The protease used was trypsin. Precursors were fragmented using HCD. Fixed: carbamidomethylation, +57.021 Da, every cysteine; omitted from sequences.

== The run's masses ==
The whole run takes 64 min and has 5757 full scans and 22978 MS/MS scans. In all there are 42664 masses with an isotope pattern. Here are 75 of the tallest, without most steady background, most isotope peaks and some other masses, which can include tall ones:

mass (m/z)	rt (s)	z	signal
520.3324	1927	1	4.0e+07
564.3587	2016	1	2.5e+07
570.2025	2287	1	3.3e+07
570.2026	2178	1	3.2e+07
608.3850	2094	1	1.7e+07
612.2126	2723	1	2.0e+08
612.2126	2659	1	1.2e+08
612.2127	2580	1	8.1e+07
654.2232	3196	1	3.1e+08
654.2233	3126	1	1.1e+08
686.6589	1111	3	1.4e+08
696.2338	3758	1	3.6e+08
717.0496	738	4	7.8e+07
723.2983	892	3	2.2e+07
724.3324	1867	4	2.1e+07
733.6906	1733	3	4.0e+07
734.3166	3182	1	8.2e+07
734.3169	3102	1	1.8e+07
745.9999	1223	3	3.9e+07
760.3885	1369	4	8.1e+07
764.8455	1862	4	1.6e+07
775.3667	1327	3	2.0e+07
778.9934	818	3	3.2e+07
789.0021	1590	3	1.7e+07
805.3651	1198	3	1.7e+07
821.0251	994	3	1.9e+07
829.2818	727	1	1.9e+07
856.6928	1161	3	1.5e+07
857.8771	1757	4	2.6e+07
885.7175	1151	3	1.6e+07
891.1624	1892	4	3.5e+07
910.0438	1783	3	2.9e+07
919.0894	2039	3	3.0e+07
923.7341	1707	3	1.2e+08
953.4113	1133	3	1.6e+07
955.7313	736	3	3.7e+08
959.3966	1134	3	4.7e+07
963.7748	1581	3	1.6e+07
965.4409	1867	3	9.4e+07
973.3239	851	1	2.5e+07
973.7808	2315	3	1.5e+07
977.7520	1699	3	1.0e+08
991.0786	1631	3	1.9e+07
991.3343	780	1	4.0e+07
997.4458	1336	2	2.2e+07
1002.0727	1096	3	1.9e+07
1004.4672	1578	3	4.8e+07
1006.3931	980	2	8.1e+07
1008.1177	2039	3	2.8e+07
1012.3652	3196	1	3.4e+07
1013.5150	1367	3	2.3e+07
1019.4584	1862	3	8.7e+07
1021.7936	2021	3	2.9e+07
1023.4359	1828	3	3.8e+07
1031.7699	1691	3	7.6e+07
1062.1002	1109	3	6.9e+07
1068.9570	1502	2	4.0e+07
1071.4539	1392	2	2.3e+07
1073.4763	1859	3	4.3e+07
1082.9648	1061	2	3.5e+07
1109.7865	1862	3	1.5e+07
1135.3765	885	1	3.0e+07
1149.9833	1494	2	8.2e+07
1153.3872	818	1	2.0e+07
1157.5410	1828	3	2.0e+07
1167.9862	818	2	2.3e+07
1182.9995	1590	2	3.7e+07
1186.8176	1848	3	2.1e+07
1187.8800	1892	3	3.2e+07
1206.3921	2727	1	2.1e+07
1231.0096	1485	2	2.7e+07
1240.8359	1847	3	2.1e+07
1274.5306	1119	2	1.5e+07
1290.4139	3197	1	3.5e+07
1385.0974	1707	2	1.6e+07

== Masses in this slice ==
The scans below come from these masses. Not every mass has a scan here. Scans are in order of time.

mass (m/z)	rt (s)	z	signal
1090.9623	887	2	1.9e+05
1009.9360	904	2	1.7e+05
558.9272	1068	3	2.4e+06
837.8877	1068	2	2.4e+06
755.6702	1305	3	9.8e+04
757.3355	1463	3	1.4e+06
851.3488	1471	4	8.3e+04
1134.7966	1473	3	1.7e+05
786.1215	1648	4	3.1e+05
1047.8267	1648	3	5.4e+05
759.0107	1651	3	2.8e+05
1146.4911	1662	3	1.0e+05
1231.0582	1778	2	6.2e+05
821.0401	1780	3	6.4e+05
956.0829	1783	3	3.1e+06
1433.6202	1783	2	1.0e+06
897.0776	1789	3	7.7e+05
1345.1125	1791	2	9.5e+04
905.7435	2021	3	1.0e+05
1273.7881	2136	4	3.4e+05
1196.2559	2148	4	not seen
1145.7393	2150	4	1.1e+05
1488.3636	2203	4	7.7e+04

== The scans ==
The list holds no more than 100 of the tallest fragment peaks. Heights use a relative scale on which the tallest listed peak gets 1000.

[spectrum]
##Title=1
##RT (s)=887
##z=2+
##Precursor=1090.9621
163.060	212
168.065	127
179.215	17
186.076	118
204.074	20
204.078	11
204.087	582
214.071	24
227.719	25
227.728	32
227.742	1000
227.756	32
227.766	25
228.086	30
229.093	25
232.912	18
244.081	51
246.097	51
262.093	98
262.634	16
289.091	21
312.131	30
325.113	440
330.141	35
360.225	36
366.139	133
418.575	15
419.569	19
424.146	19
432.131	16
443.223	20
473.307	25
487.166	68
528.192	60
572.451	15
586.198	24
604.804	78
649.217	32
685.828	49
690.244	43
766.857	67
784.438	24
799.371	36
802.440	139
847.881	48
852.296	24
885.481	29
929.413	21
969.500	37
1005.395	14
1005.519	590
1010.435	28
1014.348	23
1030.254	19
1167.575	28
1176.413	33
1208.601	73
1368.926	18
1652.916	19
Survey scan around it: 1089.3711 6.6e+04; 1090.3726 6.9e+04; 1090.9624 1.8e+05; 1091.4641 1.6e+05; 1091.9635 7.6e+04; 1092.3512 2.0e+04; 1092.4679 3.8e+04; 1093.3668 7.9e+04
Ion assignments: [(1005.519, "Y1"), (204.087, "ox HexNAc"), (802.440, "Y0"), (366.139, "ox HexHexNAc"), (168.065, "ox HexNAc-2H2O"), (186.076, "ox HexNAc-H2O"), (604.804, "Y2 2+"), (1208.601, "Y2"), (766.857, "Y4 2+"), (528.192, "ox Hex2HexNAc"), (685.828, "Y3 2+"), (847.881, "Y5 2+"), (360.225, "y3"), (330.141, "b3"), (312.131, "b3-H2O"), (229.093, "b2"), (473.307, "y4"), (443.223, "b4")]
Candidates, best first:
#1 N[Glycan:HexNAc2Hex6]NTIVNK | 90%

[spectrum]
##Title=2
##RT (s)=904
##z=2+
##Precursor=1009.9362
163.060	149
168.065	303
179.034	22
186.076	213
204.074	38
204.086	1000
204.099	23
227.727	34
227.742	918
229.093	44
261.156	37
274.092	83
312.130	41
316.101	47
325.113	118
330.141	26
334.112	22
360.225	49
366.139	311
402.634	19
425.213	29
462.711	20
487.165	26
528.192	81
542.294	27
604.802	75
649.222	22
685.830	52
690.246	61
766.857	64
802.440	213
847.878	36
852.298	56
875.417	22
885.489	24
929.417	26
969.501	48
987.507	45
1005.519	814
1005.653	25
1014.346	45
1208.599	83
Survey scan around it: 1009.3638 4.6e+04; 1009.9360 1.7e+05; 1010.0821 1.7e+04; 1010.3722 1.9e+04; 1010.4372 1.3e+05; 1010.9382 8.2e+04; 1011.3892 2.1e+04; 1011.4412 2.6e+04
Ion assignments: [(204.086, "ox HexNAc"), (1005.519, "Y1"), (366.139, "ox HexHexNAc"), (168.065, "ox HexNAc-2H2O"), (186.076, "ox HexNAc-H2O"), (802.440, "Y0"), (1208.599, "Y2"), (528.192, "ox Hex2HexNAc"), (604.802, "Y2 2+"), (766.857, "Y4 2+"), (685.830, "Y3 2+"), (360.225, "y3"), (229.093, "b2"), (312.130, "b3-H2O"), (261.156, "y2"), (847.878, "Y5 2+"), (425.213, "b4-H2O"), (542.294, "b5"), (330.141, "b3")]
Candidates, best first:
#1 N[Glycan:HexNAc2Hex5]NTIVNK | 90%

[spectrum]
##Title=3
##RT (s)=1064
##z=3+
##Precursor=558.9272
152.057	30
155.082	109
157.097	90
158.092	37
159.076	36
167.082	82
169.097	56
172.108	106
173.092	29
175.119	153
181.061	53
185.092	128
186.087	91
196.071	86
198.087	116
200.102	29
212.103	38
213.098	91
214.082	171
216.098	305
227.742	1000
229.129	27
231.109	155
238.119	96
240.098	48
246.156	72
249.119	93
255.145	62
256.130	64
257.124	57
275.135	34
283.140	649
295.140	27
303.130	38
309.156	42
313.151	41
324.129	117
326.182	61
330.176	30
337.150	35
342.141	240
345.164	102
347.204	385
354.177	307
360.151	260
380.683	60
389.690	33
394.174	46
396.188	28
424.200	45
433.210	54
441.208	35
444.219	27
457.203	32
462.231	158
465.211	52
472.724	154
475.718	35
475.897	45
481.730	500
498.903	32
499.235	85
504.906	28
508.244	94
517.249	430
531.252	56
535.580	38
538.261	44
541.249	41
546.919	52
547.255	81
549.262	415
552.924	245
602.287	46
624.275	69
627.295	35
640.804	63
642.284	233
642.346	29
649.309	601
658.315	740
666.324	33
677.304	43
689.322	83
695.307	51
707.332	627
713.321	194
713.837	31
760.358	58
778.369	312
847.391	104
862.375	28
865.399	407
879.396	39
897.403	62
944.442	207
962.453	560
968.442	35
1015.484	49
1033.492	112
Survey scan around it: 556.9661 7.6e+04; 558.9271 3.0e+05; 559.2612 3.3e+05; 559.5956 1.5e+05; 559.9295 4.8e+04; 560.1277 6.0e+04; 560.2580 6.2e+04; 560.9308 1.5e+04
Ion assignments: [(658.315, "y14 2+"), (283.140, "int(QPG)"), (707.332, "y7"), (649.309, "y14-H2O 2+"), (962.453, "y10"), (481.730, "y10 2+"), (517.249, "y11 2+"), (549.262, "y5"), (865.399, "y9"), (347.204, "y3"), (778.369, "y8"), (354.177, "int(PGQA)"), (216.098, "int(SQ)"), (360.151, "b4"), (552.924, "prec-H2O 3+"), (342.141, "b4-H2O"), (642.284, "b7"), (944.442, "y10-H2O"), (713.321, "b8"), (214.082, "b3-H2O"), (462.231, "y4"), (472.724, "y10-H2O 2+"), (175.119, "y1"), (185.092, "int(PS)"), (198.087, "int(SQ-H2O)"), (1033.492, "y11"), (155.082, "int(PG)"), (172.108, "int(QA-CO)"), (847.391, "y9-H2O"), (345.164, "y7-H2O 2+"), (238.119, "int(APS-H2O)"), (508.244, "y11-H2O 2+"), (186.087, "int(GQ)"), (157.097, "int(PS-CO)"), (689.322, "y7-H2O"), (167.082, "int(PS-H2O)"), (246.156, "y2"), (624.275, "b7-H2O"), (256.130, "int(APS)"), (897.403, "b10"), (380.683, "y8-H2O 2+"), (760.358, "y8-H2O"), (257.124, "int(GQA)"), (531.252, "y5-H2O"), (169.097, "int(AP)"), (695.307, "b8-H2O"), (1015.484, "y11-H2O"), (424.200, "y9-H2O 2+"), (538.261, "int(PGQAPS)"), (313.151, "int(SQP)"), (879.396, "b10-H2O"), (303.130, "int(SSQ)"), (158.092, "y1-NH3"), (159.076, "int(SA)"), (968.442, "b11"), (275.135, "y5 2+"), (389.690, "y8 2+"), (457.203, "b5"), (713.837, "y15-NH3 2+"), (330.176, "y3-NH3"), (173.092, "int(TA)"), (200.102, "int(QA)"), (295.140, "int(SQP-H2O)"), (444.219, "y4-H2O"), (229.129, "y2-NH3")]
Candidates, best first:
#1 GSSQPGQAPSAGTSDTAR | 99%

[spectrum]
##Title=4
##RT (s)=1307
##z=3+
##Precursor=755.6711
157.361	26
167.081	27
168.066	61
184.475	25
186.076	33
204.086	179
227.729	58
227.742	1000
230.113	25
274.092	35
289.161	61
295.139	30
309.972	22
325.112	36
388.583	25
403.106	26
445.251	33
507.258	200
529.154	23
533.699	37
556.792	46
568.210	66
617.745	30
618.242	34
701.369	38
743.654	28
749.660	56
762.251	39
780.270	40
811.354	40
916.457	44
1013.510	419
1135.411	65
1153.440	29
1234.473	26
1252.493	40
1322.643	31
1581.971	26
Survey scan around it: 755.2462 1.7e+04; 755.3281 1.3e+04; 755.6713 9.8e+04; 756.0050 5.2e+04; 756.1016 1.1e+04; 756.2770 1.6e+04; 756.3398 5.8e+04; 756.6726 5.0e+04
Ion assignments: [(1013.510, "y10"), (507.258, "y10 2+"), (1135.411, "b11-H2O"), (289.161, "y3"), (749.660, "prec-H2O 3+"), (556.792, "y11 2+"), (916.457, "y9"), (1252.493, "b12"), (780.270, "b7"), (762.251, "b7-H2O"), (701.369, "y7"), (445.251, "y5"), (403.106, "b3-NH3"), (1234.473, "b12-H2O")]
Candidates, best first:
#1 QMCSGSETQGSVPSQQQGVGGR | 90%

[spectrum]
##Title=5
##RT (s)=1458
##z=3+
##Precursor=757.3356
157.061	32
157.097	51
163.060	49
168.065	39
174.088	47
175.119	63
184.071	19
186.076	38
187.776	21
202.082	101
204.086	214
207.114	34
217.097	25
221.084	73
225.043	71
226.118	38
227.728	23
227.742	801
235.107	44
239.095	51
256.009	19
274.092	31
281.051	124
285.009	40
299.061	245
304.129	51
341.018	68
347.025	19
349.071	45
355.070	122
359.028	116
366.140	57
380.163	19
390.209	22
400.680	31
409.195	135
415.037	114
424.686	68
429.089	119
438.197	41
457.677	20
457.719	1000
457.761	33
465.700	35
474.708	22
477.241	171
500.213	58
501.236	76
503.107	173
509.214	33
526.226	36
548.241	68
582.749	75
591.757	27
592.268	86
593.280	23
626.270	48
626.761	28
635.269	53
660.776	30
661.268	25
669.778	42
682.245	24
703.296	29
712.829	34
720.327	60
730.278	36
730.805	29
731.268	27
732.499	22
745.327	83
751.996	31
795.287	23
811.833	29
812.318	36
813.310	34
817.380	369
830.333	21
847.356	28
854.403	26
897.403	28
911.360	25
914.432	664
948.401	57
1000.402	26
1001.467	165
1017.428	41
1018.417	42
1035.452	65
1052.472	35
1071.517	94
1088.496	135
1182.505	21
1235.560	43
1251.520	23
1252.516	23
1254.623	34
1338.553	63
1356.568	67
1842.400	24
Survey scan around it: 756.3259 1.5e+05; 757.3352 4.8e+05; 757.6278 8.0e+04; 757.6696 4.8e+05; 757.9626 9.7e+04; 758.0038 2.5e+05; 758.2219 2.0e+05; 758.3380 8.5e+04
Ion assignments: [(457.719, "y8 2+"), (914.432, "y8"), (817.380, "y7"), (477.241, "y4"), (1001.467, "y9"), (409.195, "y7 2+"), (1088.496, "y10"), (202.082, "b2"), (592.268, "y5"), (501.236, "y9 2+"), (1356.568, "b14"), (175.119, "y1"), (1338.553, "b14-H2O"), (720.327, "y6"), (948.401, "b10"), (174.088, "a2"), (235.107, "int(SF)"), (1235.560, "y11"), (1017.428, "b11-H2O"), (438.197, "int(PPQD)"), (226.118, "int(PQ)"), (730.278, "b8-H2O"), (207.114, "int(SF-CO)"), (400.680, "y7-NH3 2+"), (703.296, "y6-NH3"), (847.356, "b9"), (897.403, "y8-NH3"), (217.097, "int(SF-H2O)"), (1252.516, "b13-NH3"), (1251.520, "b13-H2O"), (390.209, "y3"), (830.333, "b9-NH3"), (1182.505, "b12"), (184.071, "b2-H2O")]
Candidates, best first:
#1 NSGSNNSSVTSFSSPPQDSSQR | 99%

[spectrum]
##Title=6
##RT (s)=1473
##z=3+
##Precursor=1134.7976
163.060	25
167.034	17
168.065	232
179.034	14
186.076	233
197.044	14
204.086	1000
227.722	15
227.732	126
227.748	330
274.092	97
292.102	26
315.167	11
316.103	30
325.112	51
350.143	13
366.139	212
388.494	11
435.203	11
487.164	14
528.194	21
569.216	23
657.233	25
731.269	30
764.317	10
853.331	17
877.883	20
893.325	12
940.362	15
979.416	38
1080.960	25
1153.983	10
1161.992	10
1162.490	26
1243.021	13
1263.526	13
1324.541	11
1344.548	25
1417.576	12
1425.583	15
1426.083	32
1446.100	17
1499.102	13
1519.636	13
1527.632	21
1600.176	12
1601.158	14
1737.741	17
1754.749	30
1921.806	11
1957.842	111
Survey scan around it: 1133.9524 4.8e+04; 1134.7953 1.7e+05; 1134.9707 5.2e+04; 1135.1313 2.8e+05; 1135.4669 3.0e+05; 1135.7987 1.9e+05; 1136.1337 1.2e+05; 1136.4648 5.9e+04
Ion assignments: [(204.086, "ox HexNAc"), (186.076, "ox HexNAc-H2O"), (168.065, "ox HexNAc-2H2O"), (366.139, "ox HexHexNAc"), (1957.842, "Y1"), (979.416, "Y1 2+"), (1754.749, "Y0"), (1162.490, "Y3 2+ iso1"), (1080.960, "Y2 2+"), (528.194, "ox Hex2HexNAc"), (1527.632, "y13"), (877.883, "Y0 2+"), (853.331, "y7"), (940.362, "y8"), (1243.021, "Y4 2+"), (435.203, "y3"), (315.167, "b4"), (1161.992, "Y3 2+"), (764.317, "y13 2+")]
Candidates, best first:
#1 GAVSILCNSSGNCQCK plus an N-glycan near 1648 Da; its composition is open | 90%

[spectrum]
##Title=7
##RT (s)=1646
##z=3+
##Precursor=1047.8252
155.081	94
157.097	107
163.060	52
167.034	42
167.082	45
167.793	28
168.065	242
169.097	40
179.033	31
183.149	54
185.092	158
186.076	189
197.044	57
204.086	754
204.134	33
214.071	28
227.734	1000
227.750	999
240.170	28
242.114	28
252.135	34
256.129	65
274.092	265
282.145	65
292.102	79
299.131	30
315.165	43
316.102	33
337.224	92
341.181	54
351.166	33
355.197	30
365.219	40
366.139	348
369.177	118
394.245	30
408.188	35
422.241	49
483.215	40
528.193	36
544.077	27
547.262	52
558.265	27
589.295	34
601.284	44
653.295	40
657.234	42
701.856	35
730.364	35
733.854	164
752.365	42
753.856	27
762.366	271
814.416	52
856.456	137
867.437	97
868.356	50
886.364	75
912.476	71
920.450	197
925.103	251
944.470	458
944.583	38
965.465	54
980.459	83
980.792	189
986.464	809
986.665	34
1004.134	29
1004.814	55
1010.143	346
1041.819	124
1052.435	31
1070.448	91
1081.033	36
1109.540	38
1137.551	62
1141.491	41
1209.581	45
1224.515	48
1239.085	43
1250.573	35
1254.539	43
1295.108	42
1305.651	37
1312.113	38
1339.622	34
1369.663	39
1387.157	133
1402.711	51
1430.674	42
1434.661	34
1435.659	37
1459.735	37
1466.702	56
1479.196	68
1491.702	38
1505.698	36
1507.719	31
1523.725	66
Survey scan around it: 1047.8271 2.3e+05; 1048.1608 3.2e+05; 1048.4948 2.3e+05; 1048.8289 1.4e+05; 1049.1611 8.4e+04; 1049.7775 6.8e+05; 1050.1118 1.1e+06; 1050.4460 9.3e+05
Ion assignments: [(986.464, "y35 3+"), (944.470, "y20 2+"), (1010.143, "y36 3+"), (762.366, "y16 2+"), (920.450, "y9"), (733.854, "y15 2+"), (185.092, "b2"), (856.456, "y9-CH4SO"), (1387.157, "y33 2+"), (1041.819, "prec-H2O 3+"), (369.177, "b4"), (157.097, "a2"), (867.437, "y18 2+"), (912.476, "y20-CH4SO 2+"), (1479.196, "y35 2+"), (1523.725, "y16"), (256.129, "int(APS)"), (282.145, "b3"), (1137.551, "y26 2+"), (1466.702, "y15"), (341.181, "a4"), (547.262, "int(PPASGH)"), (1402.711, "y15-CH4SO"), (422.241, "int(PGPIG)"), (167.082, "b2-H2O"), (1209.581, "y28 2+"), (601.284, "y12 2+"), (1254.539, "b17"), (315.165, "y3-NH3"), (1430.674, "y34 2+"), (752.365, "y7"), (1295.108, "y31 2+"), (365.219, "int(PGPI)"), (653.295, "y6"), (1369.663, "y14"), (1305.651, "y14-CH4SO"), (1459.735, "y16-CH4SO"), (1505.698, "y16-H2O"), (701.856, "y15-CH4SO 2+"), (730.364, "y16-CH4SO 2+"), (252.135, "int(PGP)"), (589.295, "y6-CH4SO"), (351.166, "b4-H2O"), (204.134, "y2"), (355.197, "int(PAVS)"), (242.114, "int(PSG)"), (753.856, "y16-NH3 2+")]
Candidates, best first:
#1 [Acetyl]-AAPSPSGGGGSGGGGGTPGPIGPPASGHPAVSSM[Oxidation]QGK | 90%

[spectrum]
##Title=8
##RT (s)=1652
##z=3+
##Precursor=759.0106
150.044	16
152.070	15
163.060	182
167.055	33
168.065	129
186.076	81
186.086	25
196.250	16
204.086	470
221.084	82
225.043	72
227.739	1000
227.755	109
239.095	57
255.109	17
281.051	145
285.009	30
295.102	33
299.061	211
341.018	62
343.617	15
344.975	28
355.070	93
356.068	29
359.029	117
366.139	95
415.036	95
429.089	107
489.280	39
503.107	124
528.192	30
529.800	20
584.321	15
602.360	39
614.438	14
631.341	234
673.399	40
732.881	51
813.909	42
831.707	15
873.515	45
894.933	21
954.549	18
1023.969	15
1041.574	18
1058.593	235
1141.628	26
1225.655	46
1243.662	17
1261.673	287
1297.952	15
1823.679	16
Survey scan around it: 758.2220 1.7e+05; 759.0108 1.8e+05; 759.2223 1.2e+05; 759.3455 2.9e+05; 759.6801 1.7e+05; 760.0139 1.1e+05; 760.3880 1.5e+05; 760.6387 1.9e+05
Ion assignments: [(204.086, "ox HexNAc"), (1261.673, "Y1"), (1058.593, "Y0"), (631.341, "Y1 2+"), (168.065, "ox HexNAc-2H2O"), (366.139, "ox HexHexNAc"), (186.076, "ox HexNAc-H2O"), (732.881, "Y2 2+"), (873.515, "y8"), (813.909, "Y3 2+"), (673.399, "y6"), (489.280, "y4"), (602.360, "y5"), (528.192, "ox Hex2HexNAc"), (186.086, "b2"), (894.933, "Y4 2+"), (529.800, "Y0 2+"), (255.109, "b3-H2O")]
Candidates, best first:
#1 N[Glycan:HexNAc2Hex5]ASLAISNLR | 90%

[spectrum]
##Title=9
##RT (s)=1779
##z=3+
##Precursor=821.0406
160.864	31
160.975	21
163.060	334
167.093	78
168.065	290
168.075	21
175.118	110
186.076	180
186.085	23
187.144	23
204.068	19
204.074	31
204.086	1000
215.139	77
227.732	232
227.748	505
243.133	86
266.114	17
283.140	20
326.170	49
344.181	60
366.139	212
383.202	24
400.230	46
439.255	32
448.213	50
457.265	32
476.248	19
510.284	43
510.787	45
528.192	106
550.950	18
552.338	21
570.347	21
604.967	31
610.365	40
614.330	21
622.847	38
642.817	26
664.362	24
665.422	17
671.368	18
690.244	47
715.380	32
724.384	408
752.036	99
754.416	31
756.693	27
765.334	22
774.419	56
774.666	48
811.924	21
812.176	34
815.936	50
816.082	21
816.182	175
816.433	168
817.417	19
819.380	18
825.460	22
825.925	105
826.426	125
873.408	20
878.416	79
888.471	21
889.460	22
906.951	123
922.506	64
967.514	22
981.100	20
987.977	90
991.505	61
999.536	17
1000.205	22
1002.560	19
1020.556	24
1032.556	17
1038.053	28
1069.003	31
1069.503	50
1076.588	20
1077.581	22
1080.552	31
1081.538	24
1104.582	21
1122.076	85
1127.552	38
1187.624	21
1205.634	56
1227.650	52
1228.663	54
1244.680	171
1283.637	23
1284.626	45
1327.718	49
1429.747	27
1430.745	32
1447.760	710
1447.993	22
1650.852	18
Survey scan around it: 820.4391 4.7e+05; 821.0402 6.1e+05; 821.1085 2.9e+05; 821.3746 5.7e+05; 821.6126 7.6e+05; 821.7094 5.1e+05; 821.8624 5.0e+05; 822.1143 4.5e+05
Ion assignments: [(204.086, "ox HexNAc"), (1447.760, "Y1"), (724.384, "Y1 2+"), (168.065, "ox HexNAc-2H2O"), (366.139, "ox HexHexNAc"), (186.076, "ox HexNAc-H2O"), (1244.680, "Y0"), (826.426, "Y2 2+ iso1"), (906.951, "Y3 2+"), (175.118, "y1"), (528.192, "ox Hex2HexNAc"), (825.925, "Y2 2+"), (987.977, "Y4 2+"), (243.133, "b2"), (215.139, "a2"), (344.181, "b3"), (448.213, "y4"), (1069.503, "Y5 2+ iso1"), (326.170, "b3-H2O"), (622.847, "Y0 2+"), (457.265, "b4"), (439.255, "b4-H2O"), (1069.003, "Y5 2+"), (604.967, "Y3 3+"), (570.347, "b5"), (552.338, "b5-H2O"), (1002.560, "y9"), (550.950, "Y2 3+"), (1650.852, "Y2"), (665.422, "b6-H2O")]
Candidates, best first:
#1 IETILLN[Glycan:HexNAc2Hex5]GTDR | 90%

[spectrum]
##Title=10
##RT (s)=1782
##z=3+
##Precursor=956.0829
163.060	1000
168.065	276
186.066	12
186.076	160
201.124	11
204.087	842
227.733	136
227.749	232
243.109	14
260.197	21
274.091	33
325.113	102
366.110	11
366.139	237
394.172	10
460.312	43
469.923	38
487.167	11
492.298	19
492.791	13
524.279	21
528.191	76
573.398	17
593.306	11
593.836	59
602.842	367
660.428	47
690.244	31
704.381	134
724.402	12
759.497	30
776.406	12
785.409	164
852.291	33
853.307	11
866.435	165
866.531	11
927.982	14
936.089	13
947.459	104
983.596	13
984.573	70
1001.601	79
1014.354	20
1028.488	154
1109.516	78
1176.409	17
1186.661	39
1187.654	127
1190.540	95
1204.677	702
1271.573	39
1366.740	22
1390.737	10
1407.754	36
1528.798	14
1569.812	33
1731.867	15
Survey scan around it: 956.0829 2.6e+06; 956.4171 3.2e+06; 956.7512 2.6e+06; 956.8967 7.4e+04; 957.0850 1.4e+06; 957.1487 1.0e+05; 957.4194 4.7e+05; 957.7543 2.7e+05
Ion assignments: [(204.087, "ox HexNAc"), (1204.677, "Y1"), (602.842, "Y1 2+"), (168.065, "ox HexNAc-2H2O"), (366.139, "ox HexHexNAc"), (866.435, "Y4 2+"), (785.409, "Y3 2+"), (186.076, "ox HexNAc-H2O"), (704.381, "Y2 2+"), (947.459, "Y5 2+"), (1001.601, "Y0"), (528.191, "ox Hex2HexNAc"), (660.428, "y6"), (460.312, "y4"), (469.923, "Y2 3+"), (1407.754, "Y2"), (1569.812, "Y3"), (759.497, "y7"), (524.279, "b5-H2O"), (260.197, "y2"), (573.398, "y5"), (1731.867, "Y4"), (243.109, "b2"), (724.402, "b7-H2O"), (201.124, "int(SL)")]
Candidates, best first:
#1 QN[Glycan:HexNAc2Hex9]VSLSILK | 90%

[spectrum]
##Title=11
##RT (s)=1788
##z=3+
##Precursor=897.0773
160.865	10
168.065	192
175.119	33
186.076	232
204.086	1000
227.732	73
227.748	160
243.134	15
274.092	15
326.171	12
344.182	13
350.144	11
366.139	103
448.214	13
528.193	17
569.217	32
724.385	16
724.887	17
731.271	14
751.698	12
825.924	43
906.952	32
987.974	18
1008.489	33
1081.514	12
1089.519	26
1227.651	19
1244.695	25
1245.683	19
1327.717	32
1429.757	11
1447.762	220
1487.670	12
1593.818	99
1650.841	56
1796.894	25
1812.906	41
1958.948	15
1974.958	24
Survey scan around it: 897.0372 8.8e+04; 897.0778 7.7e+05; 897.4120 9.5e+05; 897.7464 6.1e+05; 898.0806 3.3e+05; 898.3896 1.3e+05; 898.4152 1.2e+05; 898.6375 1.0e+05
Ion assignments: [(204.086, "ox HexNAc"), (186.076, "ox HexNAc-H2O"), (1447.762, "Y1"), (168.065, "ox HexNAc-2H2O"), (366.139, "ox HexHexNAc"), (1593.818, "Y1+Fuc"), (1650.841, "Y2"), (825.924, "Y2 2+"), (1812.906, "Y3"), (175.119, "y1"), (906.952, "Y3 2+"), (1796.894, "Y2+Fuc"), (1244.695, "Y0"), (1974.958, "Y4"), (987.974, "Y4 2+"), (724.887, "Y1 2+ iso1"), (528.193, "ox Hex2HexNAc"), (724.385, "Y1 2+"), (243.134, "b2"), (344.182, "b3"), (448.214, "y4"), (326.171, "b3-H2O")]
Candidates, best first:
#1 IETILLN[Glycan:HexNAc4Hex3Fuc1]GTDR | 90%

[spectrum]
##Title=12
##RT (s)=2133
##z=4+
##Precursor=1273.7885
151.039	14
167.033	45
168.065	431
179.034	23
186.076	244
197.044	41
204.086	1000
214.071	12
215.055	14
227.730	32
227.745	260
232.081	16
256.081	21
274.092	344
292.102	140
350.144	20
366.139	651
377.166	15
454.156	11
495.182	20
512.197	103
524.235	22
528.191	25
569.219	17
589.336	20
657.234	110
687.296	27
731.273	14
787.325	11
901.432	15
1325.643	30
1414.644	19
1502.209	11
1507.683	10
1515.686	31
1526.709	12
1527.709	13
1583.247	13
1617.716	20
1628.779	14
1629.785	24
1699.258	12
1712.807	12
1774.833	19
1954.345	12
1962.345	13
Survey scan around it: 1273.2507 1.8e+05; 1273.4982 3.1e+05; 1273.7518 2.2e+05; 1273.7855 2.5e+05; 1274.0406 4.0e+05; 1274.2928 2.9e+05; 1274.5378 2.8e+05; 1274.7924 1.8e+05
Ion assignments: no assignments
Candidates, best first: unassigned

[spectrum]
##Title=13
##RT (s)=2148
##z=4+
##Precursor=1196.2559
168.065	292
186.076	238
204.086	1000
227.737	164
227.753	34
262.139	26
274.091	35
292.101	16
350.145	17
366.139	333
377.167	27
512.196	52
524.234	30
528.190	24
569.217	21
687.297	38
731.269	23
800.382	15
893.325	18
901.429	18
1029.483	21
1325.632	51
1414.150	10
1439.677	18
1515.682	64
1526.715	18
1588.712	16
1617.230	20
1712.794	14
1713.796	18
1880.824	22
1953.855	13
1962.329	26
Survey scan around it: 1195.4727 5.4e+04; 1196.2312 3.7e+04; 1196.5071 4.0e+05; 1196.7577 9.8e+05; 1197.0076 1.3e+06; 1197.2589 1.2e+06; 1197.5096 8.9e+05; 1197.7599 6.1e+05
Ion assignments: [(204.086, "ox HexNAc"), (366.139, "ox HexHexNAc"), (168.065, "ox HexNAc-2H2O"), (186.076, "ox HexNAc-H2O"), (1515.682, "Y1 2+"), (1325.632, "y11"), (687.297, "y5"), (274.091, "ox NeuAc-H2O"), (524.234, "y4"), (377.167, "y3"), (262.139, "y2"), (528.190, "ox Hex2HexNAc"), (1029.483, "y8"), (1617.230, "Y2 2+"), (901.429, "y7"), (1713.796, "y14 iso1"), (1439.677, "y12"), (1526.715, "y13"), (292.101, "ox NeuAc"), (800.382, "y6"), (1712.794, "y14"), (1414.150, "Y0 2+")]
Candidates, best first:
#1 VDQNDNTSLQWSNPAQQTLYFDDK with an N-glycan of about 1955 Da, composition not settled | 90%

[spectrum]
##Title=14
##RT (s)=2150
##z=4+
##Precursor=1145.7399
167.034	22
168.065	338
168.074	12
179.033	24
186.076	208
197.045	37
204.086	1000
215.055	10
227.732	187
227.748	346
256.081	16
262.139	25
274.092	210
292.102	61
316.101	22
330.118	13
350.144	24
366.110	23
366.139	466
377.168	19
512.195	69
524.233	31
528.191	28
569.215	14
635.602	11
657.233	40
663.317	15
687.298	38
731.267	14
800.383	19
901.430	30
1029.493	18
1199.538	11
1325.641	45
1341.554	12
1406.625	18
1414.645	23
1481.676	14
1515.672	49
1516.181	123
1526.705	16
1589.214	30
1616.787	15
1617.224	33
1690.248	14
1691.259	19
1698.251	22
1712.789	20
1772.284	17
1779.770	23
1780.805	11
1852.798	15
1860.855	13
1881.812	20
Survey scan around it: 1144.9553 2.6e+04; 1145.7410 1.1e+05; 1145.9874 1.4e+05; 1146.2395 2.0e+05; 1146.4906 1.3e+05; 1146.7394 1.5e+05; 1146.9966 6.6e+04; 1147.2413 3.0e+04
Ion assignments: [(204.086, "ox HexNAc"), (366.139, "ox HexHexNAc"), (168.065, "ox HexNAc-2H2O"), (186.076, "ox HexNAc-H2O"), (1516.181, "Y1 2+ iso1"), (512.195, "ox HexHexNAcFuc"), (1515.672, "Y1 2+"), (1325.641, "y11"), (687.298, "y5"), (1617.224, "Y2 2+"), (524.233, "y4"), (901.430, "y7"), (528.191, "ox Hex2HexNAc"), (262.139, "y2"), (1698.251, "Y3 2+"), (1712.789, "y14"), (377.168, "y3"), (800.383, "y6"), (1029.493, "y8"), (1526.705, "y13"), (663.317, "y11 2+"), (1690.248, "Y2+Fuc 2+"), (1780.805, "b16-H2O")]
Candidates, best first:
#1 VDQNDNTSLQWSNPAQQTLYFDDK plus an N-glycan near 1753 Da; its composition is open | 90%

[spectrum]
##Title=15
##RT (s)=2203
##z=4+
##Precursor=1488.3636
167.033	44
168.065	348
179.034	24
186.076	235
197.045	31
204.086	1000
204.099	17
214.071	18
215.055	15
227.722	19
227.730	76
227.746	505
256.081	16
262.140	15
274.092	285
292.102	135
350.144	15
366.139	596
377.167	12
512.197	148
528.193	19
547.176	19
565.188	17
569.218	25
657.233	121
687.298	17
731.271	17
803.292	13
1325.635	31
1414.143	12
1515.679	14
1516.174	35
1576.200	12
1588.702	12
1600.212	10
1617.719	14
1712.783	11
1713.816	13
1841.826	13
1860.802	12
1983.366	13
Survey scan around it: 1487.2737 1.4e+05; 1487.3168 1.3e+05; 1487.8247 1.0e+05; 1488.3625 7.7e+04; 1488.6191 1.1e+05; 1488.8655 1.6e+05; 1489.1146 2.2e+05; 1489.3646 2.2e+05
Ion assignments: [(204.086, "ox HexNAc"), (366.139, "ox HexHexNAc"), (168.065, "ox HexNAc-2H2O"), (274.092, "ox NeuAc-H2O"), (186.076, "ox HexNAc-H2O"), (512.197, "ox HexHexNAcFuc"), (292.102, "ox NeuAc"), (657.233, "ox HexHexNAcNeuAc"), (1516.174, "Y1 2+ iso1"), (1325.635, "y11"), (528.193, "ox Hex2HexNAc"), (687.298, "y5"), (262.140, "y2"), (1515.679, "Y1 2+"), (1588.702, "Y1+Fuc 2+"), (1414.143, "Y0 2+"), (377.167, "y3"), (1712.783, "y14")]
Candidates, best first:
#1 VDQNDN[Glycan:HexNAc7Hex6Fuc1NeuAc2]TSLQWSNPAQQTLYFDDK isolated at M+1 | 90%

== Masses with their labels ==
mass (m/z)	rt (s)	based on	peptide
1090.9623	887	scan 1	N[Glycan:HexNAc2Hex6]NTIVNK
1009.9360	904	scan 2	N[Glycan:HexNAc2Hex5]NTIVNK
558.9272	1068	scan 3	GSSQPGQAPSAGTSDTAR
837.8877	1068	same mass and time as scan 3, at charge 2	GSSQPGQAPSAGTSDTAR
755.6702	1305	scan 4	QMCSGSETQGSVPSQQQGVGGR
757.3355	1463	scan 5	NSGSNNSSVTSFSSPPQDSSQR
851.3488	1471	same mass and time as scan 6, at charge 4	GAVSILCNSSGNCQCK with an N-glycan of about 1648 Da, composition not settled
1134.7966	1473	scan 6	GAVSILCNSSGNCQCK plus an N-glycan near 1648 Da; its composition is open
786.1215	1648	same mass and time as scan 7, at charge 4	[Acetyl]-AAPSPSGGGGSGGGGGTPGPIGPPASGHPAVSSM[Oxidation]QGK
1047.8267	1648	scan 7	[Acetyl]-AAPSPSGGGGSGGGGGTPGPIGPPASGHPAVSSM[Oxidation]QGK
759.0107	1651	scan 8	N[Glycan:HexNAc2Hex5]ASLAISNLR
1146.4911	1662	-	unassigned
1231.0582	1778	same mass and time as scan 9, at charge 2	IETILLN[Glycan:HexNAc2Hex5]GTDR
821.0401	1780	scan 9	IETILLN[Glycan:HexNAc2Hex5]GTDR
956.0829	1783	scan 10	QN[Glycan:HexNAc2Hex9]VSLSILK
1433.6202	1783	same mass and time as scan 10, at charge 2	QN[Glycan:HexNAc2Hex9]VSLSILK
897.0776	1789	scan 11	IETILLN[Glycan:HexNAc4Hex3Fuc1]GTDR
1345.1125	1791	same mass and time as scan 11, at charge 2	IETILLN[Glycan:HexNAc4Hex3Fuc1]GTDR
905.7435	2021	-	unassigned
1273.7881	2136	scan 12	unassigned
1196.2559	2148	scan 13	VDQNDNTSLQWSNPAQQTLYFDDK, glycosylated (about 1955 Da of glycan, composition uncertain)
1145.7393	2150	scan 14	VDQNDNTSLQWSNPAQQTLYFDDK plus an N-glycan near 1753 Da; its composition is open
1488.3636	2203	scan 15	VDQNDN[Glycan:HexNAc7Hex6Fuc1NeuAc2]TSLQWSNPAQQTLYFDDK isolated at M+1